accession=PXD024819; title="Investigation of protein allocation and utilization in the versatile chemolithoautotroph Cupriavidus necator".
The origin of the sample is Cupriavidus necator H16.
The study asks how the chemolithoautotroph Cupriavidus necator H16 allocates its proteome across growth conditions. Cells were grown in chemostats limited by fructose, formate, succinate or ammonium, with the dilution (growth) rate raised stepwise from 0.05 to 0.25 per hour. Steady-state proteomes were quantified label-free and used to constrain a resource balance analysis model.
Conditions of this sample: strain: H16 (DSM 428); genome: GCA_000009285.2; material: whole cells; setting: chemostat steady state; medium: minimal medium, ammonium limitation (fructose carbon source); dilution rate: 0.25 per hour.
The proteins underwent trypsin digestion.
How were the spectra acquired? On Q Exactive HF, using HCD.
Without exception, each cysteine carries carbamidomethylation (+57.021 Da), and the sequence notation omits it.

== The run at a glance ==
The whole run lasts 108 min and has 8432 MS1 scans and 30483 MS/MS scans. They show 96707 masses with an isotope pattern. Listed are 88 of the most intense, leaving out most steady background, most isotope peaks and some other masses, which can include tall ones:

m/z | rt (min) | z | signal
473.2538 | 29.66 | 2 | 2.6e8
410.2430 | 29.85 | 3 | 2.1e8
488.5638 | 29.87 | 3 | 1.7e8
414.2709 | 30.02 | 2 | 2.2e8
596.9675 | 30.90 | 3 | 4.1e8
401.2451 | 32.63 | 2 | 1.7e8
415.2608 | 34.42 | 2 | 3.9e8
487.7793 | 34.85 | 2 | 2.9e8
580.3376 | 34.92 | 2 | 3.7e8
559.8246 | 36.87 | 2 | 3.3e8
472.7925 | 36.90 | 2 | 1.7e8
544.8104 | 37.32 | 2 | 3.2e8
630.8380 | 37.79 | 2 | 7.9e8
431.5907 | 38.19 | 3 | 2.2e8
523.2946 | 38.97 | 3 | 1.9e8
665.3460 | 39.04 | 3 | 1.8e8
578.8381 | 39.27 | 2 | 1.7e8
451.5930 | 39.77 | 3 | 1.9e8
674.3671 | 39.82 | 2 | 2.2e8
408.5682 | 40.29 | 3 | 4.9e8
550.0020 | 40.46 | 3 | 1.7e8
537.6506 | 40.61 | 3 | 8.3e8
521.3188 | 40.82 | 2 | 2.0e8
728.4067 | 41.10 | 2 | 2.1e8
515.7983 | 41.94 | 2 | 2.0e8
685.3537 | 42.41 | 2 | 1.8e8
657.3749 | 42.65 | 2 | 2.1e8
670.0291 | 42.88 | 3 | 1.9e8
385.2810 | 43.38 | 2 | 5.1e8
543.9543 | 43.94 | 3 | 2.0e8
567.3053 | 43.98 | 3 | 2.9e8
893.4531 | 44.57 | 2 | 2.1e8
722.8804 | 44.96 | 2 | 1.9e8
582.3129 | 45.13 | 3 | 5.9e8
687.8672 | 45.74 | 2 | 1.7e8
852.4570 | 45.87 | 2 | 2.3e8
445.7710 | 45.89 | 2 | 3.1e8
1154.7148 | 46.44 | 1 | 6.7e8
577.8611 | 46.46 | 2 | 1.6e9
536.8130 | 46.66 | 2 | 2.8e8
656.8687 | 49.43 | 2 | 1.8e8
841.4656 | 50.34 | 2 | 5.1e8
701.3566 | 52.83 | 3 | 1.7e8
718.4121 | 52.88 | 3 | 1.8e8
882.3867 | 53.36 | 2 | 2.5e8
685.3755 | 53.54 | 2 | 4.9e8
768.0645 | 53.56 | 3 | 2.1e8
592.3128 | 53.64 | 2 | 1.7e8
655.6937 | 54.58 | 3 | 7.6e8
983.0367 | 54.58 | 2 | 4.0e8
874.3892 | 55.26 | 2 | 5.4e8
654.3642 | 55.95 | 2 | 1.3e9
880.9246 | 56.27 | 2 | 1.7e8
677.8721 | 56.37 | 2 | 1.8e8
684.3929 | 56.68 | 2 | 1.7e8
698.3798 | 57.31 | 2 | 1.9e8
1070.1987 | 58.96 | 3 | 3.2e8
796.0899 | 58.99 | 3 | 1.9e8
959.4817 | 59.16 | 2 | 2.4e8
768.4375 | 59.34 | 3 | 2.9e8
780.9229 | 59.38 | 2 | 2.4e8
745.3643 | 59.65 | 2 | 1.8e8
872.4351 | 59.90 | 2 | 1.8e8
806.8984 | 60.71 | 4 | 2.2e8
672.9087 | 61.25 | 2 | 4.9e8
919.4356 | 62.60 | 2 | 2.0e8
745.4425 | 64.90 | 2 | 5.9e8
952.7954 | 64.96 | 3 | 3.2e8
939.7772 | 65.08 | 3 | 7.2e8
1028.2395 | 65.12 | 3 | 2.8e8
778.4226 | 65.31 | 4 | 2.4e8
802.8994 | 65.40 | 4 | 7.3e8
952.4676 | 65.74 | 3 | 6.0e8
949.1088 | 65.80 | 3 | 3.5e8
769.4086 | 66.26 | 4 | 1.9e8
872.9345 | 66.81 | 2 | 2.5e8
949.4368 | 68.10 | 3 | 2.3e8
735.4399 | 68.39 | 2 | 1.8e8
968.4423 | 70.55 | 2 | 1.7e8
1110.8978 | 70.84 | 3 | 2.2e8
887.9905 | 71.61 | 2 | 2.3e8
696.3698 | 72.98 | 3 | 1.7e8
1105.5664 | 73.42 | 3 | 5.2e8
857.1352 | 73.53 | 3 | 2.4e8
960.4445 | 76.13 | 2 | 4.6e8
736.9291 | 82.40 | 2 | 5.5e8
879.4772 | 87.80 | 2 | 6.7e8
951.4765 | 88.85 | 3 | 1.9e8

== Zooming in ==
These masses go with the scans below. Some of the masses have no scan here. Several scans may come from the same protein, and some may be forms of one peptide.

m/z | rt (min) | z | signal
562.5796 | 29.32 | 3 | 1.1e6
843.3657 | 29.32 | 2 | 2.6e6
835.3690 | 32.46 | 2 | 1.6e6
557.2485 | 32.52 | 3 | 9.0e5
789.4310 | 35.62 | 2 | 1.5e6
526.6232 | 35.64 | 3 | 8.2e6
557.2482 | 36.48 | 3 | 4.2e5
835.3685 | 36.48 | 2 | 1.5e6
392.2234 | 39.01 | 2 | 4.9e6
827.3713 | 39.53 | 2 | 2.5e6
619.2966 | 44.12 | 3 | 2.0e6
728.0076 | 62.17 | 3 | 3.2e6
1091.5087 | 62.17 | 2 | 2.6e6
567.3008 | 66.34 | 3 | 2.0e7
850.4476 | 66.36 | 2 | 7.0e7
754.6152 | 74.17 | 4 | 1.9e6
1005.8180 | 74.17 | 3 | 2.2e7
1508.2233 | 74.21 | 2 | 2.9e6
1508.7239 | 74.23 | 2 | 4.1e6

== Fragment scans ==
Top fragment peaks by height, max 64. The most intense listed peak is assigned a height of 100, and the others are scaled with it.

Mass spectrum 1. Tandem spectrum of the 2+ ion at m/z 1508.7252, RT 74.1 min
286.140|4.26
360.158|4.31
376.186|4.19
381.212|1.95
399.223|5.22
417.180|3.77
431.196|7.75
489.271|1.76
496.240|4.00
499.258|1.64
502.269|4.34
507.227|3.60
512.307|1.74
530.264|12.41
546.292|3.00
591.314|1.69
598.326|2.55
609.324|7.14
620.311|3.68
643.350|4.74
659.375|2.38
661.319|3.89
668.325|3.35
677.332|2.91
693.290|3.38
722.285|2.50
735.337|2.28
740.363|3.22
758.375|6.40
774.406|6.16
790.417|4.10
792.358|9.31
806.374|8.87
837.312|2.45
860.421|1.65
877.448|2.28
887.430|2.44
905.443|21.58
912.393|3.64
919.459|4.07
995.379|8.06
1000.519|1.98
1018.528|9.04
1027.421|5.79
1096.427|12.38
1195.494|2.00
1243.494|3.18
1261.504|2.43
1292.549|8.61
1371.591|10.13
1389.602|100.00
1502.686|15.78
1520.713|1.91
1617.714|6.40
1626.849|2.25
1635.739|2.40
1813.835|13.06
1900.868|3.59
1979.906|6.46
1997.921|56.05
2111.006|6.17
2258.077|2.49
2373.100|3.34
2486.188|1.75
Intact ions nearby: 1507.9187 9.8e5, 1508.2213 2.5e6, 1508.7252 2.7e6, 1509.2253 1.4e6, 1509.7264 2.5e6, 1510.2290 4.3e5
Explained peaks:
* 722.285 = y(6)
* 837.312 = y(7)
* 995.379 = y(9)
* 1096.427 = y(10)
* 1195.494 = y(11)
* 1292.549 = y(12)
* 1389.602 = y(13)
* 1502.686 = y(14)
* 1617.714 = y(15)
* 1813.835 = y(17)
* 1900.868 = y(18)
* 1997.921 = y(19)
* 2111.006 = y(20)
* 2258.077 = y(21)
* 2373.100 = y(22)
* 2486.188 = y(23)
* 360.158 = b(3)
* 431.196 = b(4)
* 530.264 = b(5)
* 643.350 = b(6)
* 758.375 = b(7)
* 905.443 = b(8)
* 1018.528 = b(9)
* 1626.849 = b(15)
* 1371.591 = y(13)-H2O
* 1979.906 = y(19)-H2O
* 740.363 = b(7)-H2O
* 887.430 = b(8)-H2O
* 1000.519 = b(9)-H2O
* 502.269 = a(5)
* 877.448 = a(8)
* 286.140 = internal-DAV
* 376.186 = internal-IDF
* 381.212 = internal-PSPV
* 399.223 = internal-LDAV
* 489.271 = internal-IDFL
* 496.240 = internal-PSPVD
* 609.324 = internal-PSPVDI
Plausible peptides:
#1 MLDAVIDFLPSPVDIPPVTGTDEDDSEK isolated at M+1 [near certain]
Source protein: Elongation factor G (fusA, Q0K611)

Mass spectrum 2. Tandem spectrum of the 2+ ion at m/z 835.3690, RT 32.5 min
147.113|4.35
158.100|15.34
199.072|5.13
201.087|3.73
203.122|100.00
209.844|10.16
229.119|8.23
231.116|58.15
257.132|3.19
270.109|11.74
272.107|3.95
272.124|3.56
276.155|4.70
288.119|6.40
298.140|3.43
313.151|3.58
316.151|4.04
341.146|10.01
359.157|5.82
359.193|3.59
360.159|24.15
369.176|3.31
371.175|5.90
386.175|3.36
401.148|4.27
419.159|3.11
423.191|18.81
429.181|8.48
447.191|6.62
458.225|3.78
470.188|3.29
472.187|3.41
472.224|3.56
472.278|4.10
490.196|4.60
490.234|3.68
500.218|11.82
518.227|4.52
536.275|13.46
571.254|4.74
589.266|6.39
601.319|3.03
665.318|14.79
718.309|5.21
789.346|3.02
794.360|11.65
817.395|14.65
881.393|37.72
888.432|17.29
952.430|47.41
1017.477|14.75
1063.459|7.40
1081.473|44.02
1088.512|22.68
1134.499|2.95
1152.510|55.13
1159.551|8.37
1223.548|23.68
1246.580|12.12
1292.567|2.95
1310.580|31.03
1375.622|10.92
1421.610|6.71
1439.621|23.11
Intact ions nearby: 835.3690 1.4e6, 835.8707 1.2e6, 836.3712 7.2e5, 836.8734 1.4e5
Explained peaks:
* 147.113 = y(1)
* 276.155 = y(2)
* 423.191 = y(3)
* 536.275 = y(4)
* 665.318 = y(5)
* 794.360 = y(6)
* 881.393 = y(7)
* 952.430 = y(8)
* 1081.473 = y(9)
* 1152.510 = y(10)
* 1223.548 = y(11)
* 1310.580 = y(12)
* 1439.621 = y(13)
* 231.116 = b(2)
* 360.159 = b(3)
* 447.191 = b(4)
* 518.227 = b(5)
* 589.266 = b(6)
* 718.309 = b(7)
* 789.346 = b(8)
* 359.193 = y(3)-CH4SO
* 472.278 = y(4)-CH4SO
* 601.319 = y(5)-CH4SO
* 817.395 = y(7)-CH4SO
* 888.432 = y(8)-CH4SO
* 1017.477 = y(9)-CH4SO
* 1063.459 = y(9)-H2O
* 1088.512 = y(10)-CH4SO
* 1134.499 = y(10)-H2O
* 1159.551 = y(11)-CH4SO
* 1246.580 = y(12)-CH4SO
* 1292.567 = y(12)-H2O
* 1375.622 = y(13)-CH4SO
* 1421.610 = y(13)-H2O
* 429.181 = b(4)-H2O
* 500.218 = b(5)-H2O
* 571.254 = b(6)-H2O
* 203.122 = a(2)
* 490.234 = a(5)
* 201.087 = internal-AE
* 229.119 = internal-VE
* 270.109 = internal-ESA-H2O
* 272.124 = internal-AAE
* 288.119 = internal-ESA
* 298.140 = internal-VES-H2O
* 316.151 = internal-VES
* 359.157 = internal-ESAA
Plausible peptides:
#1 MVESAAEASEELM[Oxidation]EK [near certain]
Source protein: Elongation factor G (fusA, Q0K611)

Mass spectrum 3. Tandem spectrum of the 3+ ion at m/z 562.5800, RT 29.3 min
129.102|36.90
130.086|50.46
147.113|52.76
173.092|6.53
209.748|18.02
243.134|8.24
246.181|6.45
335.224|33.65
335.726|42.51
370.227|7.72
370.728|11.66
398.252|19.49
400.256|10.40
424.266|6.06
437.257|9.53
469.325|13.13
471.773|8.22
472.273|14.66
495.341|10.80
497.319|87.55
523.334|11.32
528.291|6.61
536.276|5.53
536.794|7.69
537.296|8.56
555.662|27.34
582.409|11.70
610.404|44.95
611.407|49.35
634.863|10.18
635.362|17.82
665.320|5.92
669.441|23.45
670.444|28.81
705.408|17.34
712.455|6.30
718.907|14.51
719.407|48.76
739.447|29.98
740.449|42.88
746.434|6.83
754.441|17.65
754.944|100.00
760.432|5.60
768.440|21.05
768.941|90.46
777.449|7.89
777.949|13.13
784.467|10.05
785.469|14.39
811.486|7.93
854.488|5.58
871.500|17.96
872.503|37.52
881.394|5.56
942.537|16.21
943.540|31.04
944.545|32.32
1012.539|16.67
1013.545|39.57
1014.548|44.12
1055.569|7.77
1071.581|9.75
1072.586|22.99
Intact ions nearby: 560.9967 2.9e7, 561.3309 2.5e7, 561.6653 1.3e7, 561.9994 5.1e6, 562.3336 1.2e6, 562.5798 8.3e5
Against scan 2, this peptide measures about 15.99 Da heavier. Shared peaks include scan 2's y(1), y(4), y(5) and y(7).
Explained peaks:
* 147.113 = y(1)
* 536.276 = y(4)
* 665.320 = y(5)
* 881.394 = y(7)
* 129.102 = y(1)-H2O
* 130.086 = y(1)-NH3
* 472.273 = y(4)-CH4SO
Plausible peptides:
#1 M[Oxidation]VESAAEASEELM[Oxidation]EK [very likely]
Source protein: Elongation factor G (fusA, Q0K611)
Probable co-eluting peptide: RLGAVIEASDVRPAVK/3 at m/z 561.00, with y(2) 246.181, b(4) 398.252, b(5) 497.319, b(6) 610.404, y(6) 669.441, b(7) 739.447, y(7) 784.467, y(8) 871.500, y(9) 942.537, b(10) 1012.539, y(10) 1071.581

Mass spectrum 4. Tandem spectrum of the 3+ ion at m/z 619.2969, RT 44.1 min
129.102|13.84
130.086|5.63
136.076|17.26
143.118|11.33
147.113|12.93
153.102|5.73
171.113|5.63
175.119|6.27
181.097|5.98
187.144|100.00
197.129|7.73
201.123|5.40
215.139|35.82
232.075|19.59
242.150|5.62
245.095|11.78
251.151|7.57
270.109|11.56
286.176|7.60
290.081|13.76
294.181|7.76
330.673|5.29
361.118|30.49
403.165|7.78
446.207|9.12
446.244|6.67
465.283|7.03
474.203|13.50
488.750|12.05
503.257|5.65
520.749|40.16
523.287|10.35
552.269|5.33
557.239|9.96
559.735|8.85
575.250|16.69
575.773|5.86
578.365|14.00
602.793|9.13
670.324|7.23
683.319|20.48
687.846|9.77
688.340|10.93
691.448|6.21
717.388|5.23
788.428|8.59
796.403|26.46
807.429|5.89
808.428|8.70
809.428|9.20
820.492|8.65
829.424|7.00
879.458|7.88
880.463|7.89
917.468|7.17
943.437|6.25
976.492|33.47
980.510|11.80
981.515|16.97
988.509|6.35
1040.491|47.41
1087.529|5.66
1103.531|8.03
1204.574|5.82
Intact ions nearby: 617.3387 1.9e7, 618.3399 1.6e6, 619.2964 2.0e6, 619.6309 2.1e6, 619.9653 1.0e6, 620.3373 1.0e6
Explained peaks:
* 147.113 = y(1)
* 294.181 = y(2)
* 523.287 = y(5)
* 683.319 = y(6)
* 796.403 = y(7)
* 943.437 = y(8)
* 1040.491 = y(9)
* 520.749 = y(9)^2+
* 215.139 = b(2)
* 286.176 = b(3)
* 446.207 = b(4)
* 575.250 = b(5)
* 688.340 = b(6)
* 129.102 = y(1)-H2O
* 130.086 = y(1)-NH3
* 976.492 = y(9)-CH4SO
* 488.750 = y(9)-CH4SO^2+
* 575.773 = y(10)-H2O^2+
* 197.129 = b(2)-H2O
* 557.239 = b(5)-H2O
* 670.324 = b(6)-H2O
* 187.144 = a(2)
* 232.075 = internal-AC
* 242.150 = internal-IQ
* 245.095 = internal-PM[Oxidation]
* 290.081 = internal-CE
* 361.118 = internal-ACE
* 403.165 = internal-CEI
* 474.203 = internal-IACE
Plausible peptides:
#1 TIACEIQPM[Oxidation]LCGTAFK [near certain]
Source protein: Elongation factor G (fusA, Q0K611)
Probable co-eluting peptide: IHTLIIEPSVGLTDAEADDIARK/4 at m/z 620.09, with b(2) 251.151, b(4) 465.283, b(5) 578.365, b(6) 691.448, y(6) 717.388, y(7) 788.428, b(7) 820.492, y(8) 917.468, y(9) 988.509, y(10) 1103.531, y(11) 1204.574

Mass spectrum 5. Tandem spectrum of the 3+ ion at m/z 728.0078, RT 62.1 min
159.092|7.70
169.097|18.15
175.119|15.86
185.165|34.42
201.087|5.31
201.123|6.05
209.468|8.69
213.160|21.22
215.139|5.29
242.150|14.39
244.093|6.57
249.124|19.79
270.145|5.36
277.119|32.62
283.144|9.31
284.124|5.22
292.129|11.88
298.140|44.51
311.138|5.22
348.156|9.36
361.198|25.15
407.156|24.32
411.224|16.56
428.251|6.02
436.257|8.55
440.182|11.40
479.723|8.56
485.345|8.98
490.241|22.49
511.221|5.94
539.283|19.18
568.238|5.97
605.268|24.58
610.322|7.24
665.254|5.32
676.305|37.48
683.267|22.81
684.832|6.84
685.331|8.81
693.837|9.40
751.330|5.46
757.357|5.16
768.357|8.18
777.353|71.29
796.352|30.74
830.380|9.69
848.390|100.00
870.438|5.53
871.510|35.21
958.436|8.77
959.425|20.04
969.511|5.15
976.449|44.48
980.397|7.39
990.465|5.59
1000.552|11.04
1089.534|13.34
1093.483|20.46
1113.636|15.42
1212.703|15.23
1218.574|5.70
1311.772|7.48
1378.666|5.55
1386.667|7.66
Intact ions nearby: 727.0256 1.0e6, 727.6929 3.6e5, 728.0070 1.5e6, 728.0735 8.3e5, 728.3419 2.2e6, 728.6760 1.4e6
Explained peaks:
* 175.119 = y(1)
* 361.198 = y(2)
* 490.241 = y(3)
* 605.268 = y(4)
* 676.305 = y(5)
* 777.353 = y(6)
* 848.390 = y(7)
* 976.449 = y(8)
* 1089.534 = y(9)
* 1218.574 = y(10)
* 1386.667 = y(12)
* 693.837 = y(12)^2+
* 277.119 = b(2)
* 440.182 = b(3)
* 568.238 = b(4)
* 683.267 = b(5)
* 796.352 = b(6)
* 1093.483 = b(9)
* 830.380 = y(7)-H2O
* 958.436 = y(8)-H2O
* 959.425 = y(8)-NH3
* 479.723 = y(8)-H2O^2+
* 684.832 = y(12)-H2O^2+
* 665.254 = b(5)-H2O
* 249.124 = a(2)
* 768.357 = a(6)
* 169.097 = internal-PA
* 201.087 = internal-AE
* 242.150 = internal-LQ
* 244.093 = internal-QD
* 292.129 = internal-YQ
* 298.140 = internal-PAE
* 407.156 = internal-YQD
* 411.224 = internal-IPAE
* 539.283 = internal-PAELQ
* 610.322 = internal-PAELQA
* 159.092 = imm W
* 685.331 = y(12)-H2O^2+ iso1
Plausible peptides:
#1 FEYQDIPAELQATADEWR [near certain]
Source protein: Elongation factor G (fusA, Q0K611)

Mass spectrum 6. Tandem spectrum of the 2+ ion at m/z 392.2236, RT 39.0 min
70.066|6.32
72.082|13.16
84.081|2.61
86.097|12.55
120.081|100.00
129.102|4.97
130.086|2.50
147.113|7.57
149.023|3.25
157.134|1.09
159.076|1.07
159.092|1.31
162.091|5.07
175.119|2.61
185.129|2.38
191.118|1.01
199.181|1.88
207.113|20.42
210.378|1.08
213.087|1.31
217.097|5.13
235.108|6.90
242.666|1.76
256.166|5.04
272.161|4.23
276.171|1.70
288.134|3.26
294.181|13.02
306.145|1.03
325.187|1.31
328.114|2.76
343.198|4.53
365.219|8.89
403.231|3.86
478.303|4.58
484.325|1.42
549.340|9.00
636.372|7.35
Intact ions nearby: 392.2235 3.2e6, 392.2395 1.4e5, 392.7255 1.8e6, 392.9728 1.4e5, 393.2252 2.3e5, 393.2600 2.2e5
Explained peaks:
* 147.113 = y(1)
* 294.181 = y(2)
* 365.219 = y(3)
* 478.303 = y(4)
* 549.340 = y(5)
* 636.372 = y(6)
* 235.108 = b(2)
* 306.145 = b(3)
* 129.102 = y(1)-H2O
* 130.086 = y(1)-NH3
* 276.171 = y(2)-H2O
* 217.097 = b(2)-H2O
* 288.134 = b(3)-H2O
* 207.113 = a(2)
* 157.134 = internal-AL-CO
* 159.076 = internal-SA
* 185.129 = internal-AL
* 256.166 = internal-ALA
* 272.161 = internal-SAL
* 343.198 = internal-SALA
* 84.081 = imm K-NH3
* 86.097 = imm L/I
* 120.081 = imm F
Plausible peptides:
#1 FSALAFK [near certain]
Source protein: Elongation factor G (fusA, Q0K611)

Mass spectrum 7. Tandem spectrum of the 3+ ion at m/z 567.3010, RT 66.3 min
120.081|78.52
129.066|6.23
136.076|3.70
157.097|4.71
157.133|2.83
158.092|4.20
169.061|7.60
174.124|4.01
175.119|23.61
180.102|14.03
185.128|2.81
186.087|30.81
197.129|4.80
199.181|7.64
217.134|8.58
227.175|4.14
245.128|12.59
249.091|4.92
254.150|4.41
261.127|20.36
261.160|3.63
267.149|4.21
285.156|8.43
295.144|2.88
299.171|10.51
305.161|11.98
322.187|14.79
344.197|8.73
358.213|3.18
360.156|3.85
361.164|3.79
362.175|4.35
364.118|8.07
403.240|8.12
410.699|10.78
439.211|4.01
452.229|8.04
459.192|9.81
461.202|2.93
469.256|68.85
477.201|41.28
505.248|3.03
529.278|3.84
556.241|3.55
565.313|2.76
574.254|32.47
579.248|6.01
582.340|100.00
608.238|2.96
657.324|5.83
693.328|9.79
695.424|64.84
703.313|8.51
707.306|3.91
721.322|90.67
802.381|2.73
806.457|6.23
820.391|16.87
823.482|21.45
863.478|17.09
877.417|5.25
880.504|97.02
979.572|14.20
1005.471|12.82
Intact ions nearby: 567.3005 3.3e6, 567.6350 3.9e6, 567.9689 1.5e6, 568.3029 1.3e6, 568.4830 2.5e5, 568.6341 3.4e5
Explained peaks:
* 175.119 = y(1)
* 322.187 = y(2)
* 469.256 = y(3)
* 582.340 = y(4)
* 695.424 = y(5)
* 823.482 = y(6)
* 880.504 = y(7)
* 979.572 = y(8)
* 261.127 = b(2)
* 362.175 = b(3)
* 477.201 = b(4)
* 574.254 = b(5)
* 721.322 = b(6)
* 820.391 = b(7)
* 877.417 = b(8)
* 1005.471 = b(9)
* 158.092 = y(1)-NH3
* 305.161 = y(2)-NH3
* 452.229 = y(3)-NH3
* 565.313 = y(4)-NH3
* 806.457 = y(6)-NH3
* 863.478 = y(7)-NH3
* 197.129 = b(2)-CH4SO
* 459.192 = b(4)-H2O
* 556.241 = b(5)-H2O
* 657.324 = b(6)-CH4SO
* 703.313 = b(6)-H2O
* 802.381 = b(7)-H2O
* 693.328 = a(6)
* 157.097 = internal-VG
* 186.087 = internal-GQ
* 199.181 = internal-LI-CO
* 217.134 = internal-PF-CO
* 227.175 = internal-LI
* 245.128 = internal-PF
* 249.091 = internal-M[Oxidation]T
* 261.160 = internal-IF
* 267.149 = internal-FF-CO
* 285.156 = internal-VGQ
* 295.144 = internal-FF
* 299.171 = internal-GQL
* 344.197 = internal-PFV
* 360.156 = internal-DPF
* 364.118 = internal-M[Oxidation]TD
* 461.202 = internal-TDPF
* 529.278 = internal-PFVGQ
* 120.081 = imm F
Plausible peptides:
#1 IM[Oxidation]TDPFVGQLIFFR [near certain]
Source protein: Elongation factor G (fusA, Q0K611)

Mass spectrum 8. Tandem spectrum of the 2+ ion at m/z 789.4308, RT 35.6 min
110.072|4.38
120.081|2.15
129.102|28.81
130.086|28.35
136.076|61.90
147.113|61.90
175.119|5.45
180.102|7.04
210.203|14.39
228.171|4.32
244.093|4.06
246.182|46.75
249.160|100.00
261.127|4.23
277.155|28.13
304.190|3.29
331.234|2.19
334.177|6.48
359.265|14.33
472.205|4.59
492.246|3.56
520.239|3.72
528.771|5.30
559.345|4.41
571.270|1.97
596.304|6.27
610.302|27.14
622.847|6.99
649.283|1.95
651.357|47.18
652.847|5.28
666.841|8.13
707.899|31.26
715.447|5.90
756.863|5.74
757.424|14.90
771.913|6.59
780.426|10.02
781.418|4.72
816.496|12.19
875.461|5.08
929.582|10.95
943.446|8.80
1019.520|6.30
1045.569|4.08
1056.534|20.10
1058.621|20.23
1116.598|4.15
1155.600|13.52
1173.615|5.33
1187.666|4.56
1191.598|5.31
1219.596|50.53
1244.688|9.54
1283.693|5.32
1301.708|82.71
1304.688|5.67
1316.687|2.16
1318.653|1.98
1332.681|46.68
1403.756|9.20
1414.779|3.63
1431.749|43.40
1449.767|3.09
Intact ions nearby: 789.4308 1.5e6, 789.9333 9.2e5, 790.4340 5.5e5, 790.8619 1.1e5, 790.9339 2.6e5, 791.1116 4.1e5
Explained peaks:
* 147.113 = y(1)
* 246.182 = y(2)
* 359.265 = y(3)
* 559.345 = y(5)
* 715.447 = y(6)
* 816.496 = y(7)
* 929.582 = y(8)
* 1058.621 = y(9)
* 1187.666 = y(10)
* 1244.688 = y(11)
* 622.847 = y(11)^2+
* 1301.708 = y(12)
* 651.357 = y(12)^2+
* 1414.779 = y(13)
* 707.899 = y(13)^2+
* 277.155 = b(2)
* 334.177 = b(3)
* 520.239 = b(5)
* 649.283 = b(6)
* 1019.520 = b(9)
* 1219.596 = b(11)
* 610.302 = b(11)^2+
* 1332.681 = b(12)
* 666.841 = b(12)^2+
* 1431.749 = b(13)
* 129.102 = y(1)-H2O
* 130.086 = y(1)-NH3
* 228.171 = y(2)-H2O
* 1283.693 = y(12)-H2O
* 249.160 = a(2)
* 492.246 = a(5)
* 1191.598 = a(11)
* 1304.688 = a(12)
* 1403.756 = a(13)
* 780.426 = precursor-H2O^2+
* 244.093 = internal-GGE
* 136.076 = imm Y
Plausible peptides:
#1 YLGGEELTRAEIVK [near certain]
Source protein: Elongation factor G (fusA, Q0K611)

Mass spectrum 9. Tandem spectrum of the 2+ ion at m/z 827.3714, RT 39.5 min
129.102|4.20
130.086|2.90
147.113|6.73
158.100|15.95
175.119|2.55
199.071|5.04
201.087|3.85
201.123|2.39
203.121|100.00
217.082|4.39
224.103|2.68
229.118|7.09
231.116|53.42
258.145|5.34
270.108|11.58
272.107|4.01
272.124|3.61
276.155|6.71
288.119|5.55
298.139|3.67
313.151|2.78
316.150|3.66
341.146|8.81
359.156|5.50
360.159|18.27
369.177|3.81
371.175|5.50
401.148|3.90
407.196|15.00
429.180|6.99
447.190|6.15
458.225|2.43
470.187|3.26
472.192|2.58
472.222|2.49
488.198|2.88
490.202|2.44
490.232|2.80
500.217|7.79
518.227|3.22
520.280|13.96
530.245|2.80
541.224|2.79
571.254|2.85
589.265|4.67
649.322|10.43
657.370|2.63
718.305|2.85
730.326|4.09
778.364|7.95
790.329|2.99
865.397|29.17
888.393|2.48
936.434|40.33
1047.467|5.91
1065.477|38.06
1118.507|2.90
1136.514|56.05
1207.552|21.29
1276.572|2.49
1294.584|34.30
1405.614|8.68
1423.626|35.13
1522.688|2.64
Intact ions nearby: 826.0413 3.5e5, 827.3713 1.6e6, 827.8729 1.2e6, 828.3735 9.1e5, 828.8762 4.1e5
Against scan 2, the neutral mass is about 16.00 Da lighter. Recurring here: that scan's b(2), b(3), b(4), b(5), b(6), b(7), y(1) and y(2). Moved by the same mass: that scan's y(3) to 407.196, y(4) to 520.280, y(5) to 649.322, y(6) to 778.364, y(7) to 865.397.
Explained peaks:
* 147.113 = y(1)
* 276.155 = y(2)
* 407.196 = y(3)
* 520.280 = y(4)
* 649.322 = y(5)
* 778.364 = y(6)
* 865.397 = y(7)
* 936.434 = y(8)
* 1065.477 = y(9)
* 1136.514 = y(10)
* 1207.552 = y(11)
* 1294.584 = y(12)
* 1423.626 = y(13)
* 1522.688 = y(14)
* 231.116 = b(2)
* 360.159 = b(3)
* 447.190 = b(4)
* 518.227 = b(5)
* 589.265 = b(6)
* 718.305 = b(7)
* 129.102 = y(1)-H2O
* 130.086 = y(1)-NH3
* 258.145 = y(2)-H2O
* 1047.467 = y(9)-H2O
* 1118.507 = y(10)-H2O
* 1276.572 = y(12)-H2O
* 1405.614 = y(13)-H2O
* 429.180 = b(4)-H2O
* 500.217 = b(5)-H2O
* 571.254 = b(6)-H2O
* 203.121 = a(2)
* 490.232 = a(5)
* 199.071 = internal-ES-H2O
* 201.087 = internal-AE
* 201.123 = internal-VE-CO
* 217.082 = internal-ES
* 229.118 = internal-VE
* 270.108 = internal-ESA-H2O
* 272.124 = internal-AAE
* 288.119 = internal-ESA
* 298.139 = internal-VES-H2O
* 316.150 = internal-VES
* 359.156 = internal-ESAA
Plausible peptides:
#1 MVESAAEASEELMEK [near certain]
Source protein: Elongation factor G (fusA, Q0K611)

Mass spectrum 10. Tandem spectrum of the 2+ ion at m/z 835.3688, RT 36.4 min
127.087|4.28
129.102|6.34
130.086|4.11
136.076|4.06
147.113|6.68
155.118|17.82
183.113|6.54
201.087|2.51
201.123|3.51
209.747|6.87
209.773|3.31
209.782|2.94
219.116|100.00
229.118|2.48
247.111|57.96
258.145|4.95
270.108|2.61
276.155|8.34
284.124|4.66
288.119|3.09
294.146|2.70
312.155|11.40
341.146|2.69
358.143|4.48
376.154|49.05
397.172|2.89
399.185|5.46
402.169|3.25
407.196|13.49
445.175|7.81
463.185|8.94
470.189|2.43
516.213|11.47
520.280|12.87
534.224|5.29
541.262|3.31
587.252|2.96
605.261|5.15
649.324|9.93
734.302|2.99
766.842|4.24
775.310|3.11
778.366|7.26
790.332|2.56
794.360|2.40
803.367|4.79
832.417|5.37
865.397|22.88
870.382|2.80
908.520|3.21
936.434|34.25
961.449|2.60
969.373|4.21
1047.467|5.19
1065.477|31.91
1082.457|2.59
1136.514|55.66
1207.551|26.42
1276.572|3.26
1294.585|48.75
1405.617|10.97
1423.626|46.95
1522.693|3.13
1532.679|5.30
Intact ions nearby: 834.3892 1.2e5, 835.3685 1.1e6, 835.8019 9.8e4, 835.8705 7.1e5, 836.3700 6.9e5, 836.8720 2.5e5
Compared with scan 3, this peptide measures about 16.00 Da lighter. Recurring here: that scan's y(1). Moved by the same mass: that scan's y(4) to 520.280, y(5) to 649.324, y(7) to 865.397.
Explained peaks:
* 147.113 = y(1)
* 276.155 = y(2)
* 407.196 = y(3)
* 520.280 = y(4)
* 649.324 = y(5)
* 778.366 = y(6)
* 865.397 = y(7)
* 936.434 = y(8)
* 1065.477 = y(9)
* 1136.514 = y(10)
* 1207.551 = y(11)
* 1294.585 = y(12)
* 1423.626 = y(13)
* 1522.693 = y(14)
* 247.111 = b(2)
* 376.154 = b(3)
* 463.185 = b(4)
* 534.224 = b(5)
* 605.261 = b(6)
* 734.302 = b(7)
* 129.102 = y(1)-H2O
* 130.086 = y(1)-NH3
* 258.145 = y(2)-H2O
* 1047.467 = y(9)-H2O
* 1276.572 = y(12)-H2O
* 1405.617 = y(13)-H2O
* 183.113 = b(2)-CH4SO
* 312.155 = b(3)-CH4SO
* 358.143 = b(3)-H2O
* 399.185 = b(4)-CH4SO
* 445.175 = b(4)-H2O
* 516.213 = b(5)-H2O
* 541.262 = b(6)-CH4SO
* 587.252 = b(6)-H2O
* 219.116 = a(2)
* 803.367 = precursor-CH4SO^2+
* 201.087 = internal-AE
* 201.123 = internal-VE-CO
* 229.118 = internal-VE
* 270.108 = internal-ESA-H2O
* 288.119 = internal-ESA
Plausible peptides:
#1 M[Oxidation]VESAAEASEELMEK [near certain]
Source protein: Elongation factor G (fusA, Q0K611)

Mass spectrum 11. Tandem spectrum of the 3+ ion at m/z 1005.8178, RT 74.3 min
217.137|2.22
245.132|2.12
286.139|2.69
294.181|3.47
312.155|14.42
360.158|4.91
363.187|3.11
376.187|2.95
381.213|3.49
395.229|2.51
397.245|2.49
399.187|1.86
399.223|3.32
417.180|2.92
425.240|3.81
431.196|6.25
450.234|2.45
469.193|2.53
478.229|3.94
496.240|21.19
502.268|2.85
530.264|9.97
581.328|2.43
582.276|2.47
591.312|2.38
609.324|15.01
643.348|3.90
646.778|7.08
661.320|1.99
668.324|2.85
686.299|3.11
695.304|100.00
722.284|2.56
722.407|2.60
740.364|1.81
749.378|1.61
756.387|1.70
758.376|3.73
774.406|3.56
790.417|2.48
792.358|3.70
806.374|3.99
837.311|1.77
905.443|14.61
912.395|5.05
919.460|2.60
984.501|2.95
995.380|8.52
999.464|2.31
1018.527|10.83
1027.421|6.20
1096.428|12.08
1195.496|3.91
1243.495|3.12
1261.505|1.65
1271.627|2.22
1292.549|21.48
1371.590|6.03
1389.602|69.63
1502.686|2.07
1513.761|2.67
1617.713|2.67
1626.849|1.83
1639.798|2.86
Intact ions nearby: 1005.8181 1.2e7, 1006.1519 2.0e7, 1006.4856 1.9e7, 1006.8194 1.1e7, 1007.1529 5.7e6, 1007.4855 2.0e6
Explained peaks:
* 363.187 = y(3)
* 722.284 = y(6)
* 837.311 = y(7)
* 995.380 = y(9)
* 1096.428 = y(10)
* 1195.496 = y(11)
* 1292.549 = y(12)
* 646.778 = y(12)^2+
* 1389.602 = y(13)
* 695.304 = y(13)^2+
* 1502.686 = y(14)
* 1617.713 = y(15)
* 999.464 = y(19)^2+
* 245.132 = b(2)
* 360.158 = b(3)
* 431.196 = b(4)
* 530.264 = b(5)
* 643.348 = b(6)
* 758.376 = b(7)
* 905.443 = b(8)
* 1018.527 = b(9)
* 1513.761 = b(14)
* 1626.849 = b(15)
* 1371.590 = y(13)-H2O
* 686.299 = y(13)-H2O^2+
* 740.364 = b(7)-H2O
* 217.137 = a(2)
* 502.268 = a(5)
* 286.139 = internal-DAV
* 294.181 = internal-PPV
* 312.155 = internal-PVD
* 376.187 = internal-IDF
* 381.213 = internal-PSPV
* 395.229 = internal-LPSP
* 399.187 = internal-SPVD
* 399.223 = internal-LDAV
* 425.240 = internal-PVDI
* 496.240 = internal-PSPVD
* 609.324 = internal-PSPVDI
Plausible peptides:
#1 MLDAVIDFLPSPVDIPPVTGTDEDDSEK [near certain]
Source protein: Elongation factor G (fusA, Q0K611)

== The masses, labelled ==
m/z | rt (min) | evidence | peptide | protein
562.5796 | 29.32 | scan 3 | M[Oxidation]VESAAEASEELM[Oxidation]EK | fusA
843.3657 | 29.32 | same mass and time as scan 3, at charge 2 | M[Oxidation]VESAAEASEELM[Oxidation]EK | fusA
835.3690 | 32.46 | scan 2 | MVESAAEASEELM[Oxidation]EK | fusA
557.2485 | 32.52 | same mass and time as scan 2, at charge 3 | MVESAAEASEELM[Oxidation]EK | fusA
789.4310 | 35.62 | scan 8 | YLGGEELTRAEIVK | fusA
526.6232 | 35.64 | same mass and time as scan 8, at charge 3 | YLGGEELTRAEIVK | fusA
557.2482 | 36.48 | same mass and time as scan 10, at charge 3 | M[Oxidation]VESAAEASEELMEK | fusA
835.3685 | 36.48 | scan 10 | M[Oxidation]VESAAEASEELMEK | fusA
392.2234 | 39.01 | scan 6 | FSALAFK | fusA
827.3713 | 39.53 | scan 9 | MVESAAEASEELMEK | fusA
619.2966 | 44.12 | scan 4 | TIACEIQPM[Oxidation]LCGTAFK | fusA
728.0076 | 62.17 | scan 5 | FEYQDIPAELQATADEWR | fusA
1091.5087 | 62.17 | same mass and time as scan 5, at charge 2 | FEYQDIPAELQATADEWR | fusA
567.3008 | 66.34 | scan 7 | IM[Oxidation]TDPFVGQLIFFR | fusA
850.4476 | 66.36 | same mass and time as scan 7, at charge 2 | IM[Oxidation]TDPFVGQLIFFR | fusA
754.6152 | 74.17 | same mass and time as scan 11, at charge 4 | MLDAVIDFLPSPVDIPPVTGTDEDDSEK | fusA
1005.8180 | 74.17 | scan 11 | MLDAVIDFLPSPVDIPPVTGTDEDDSEK | fusA
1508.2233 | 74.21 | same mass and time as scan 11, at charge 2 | MLDAVIDFLPSPVDIPPVTGTDEDDSEK | fusA
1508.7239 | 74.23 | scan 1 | MLDAVIDFLPSPVDIPPVTGTDEDDSEK isolated at M+1 | fusA

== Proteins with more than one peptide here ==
- Scans 1, 2, 3, 4, 5, 6, 7, 8, 9, 10 and 11: 7 peptides of Elongation factor G (fusA, Q0K611). These scans cover residues 202-219, 222-250, 256-271, 278-305 and 317-337 of its 702 residues.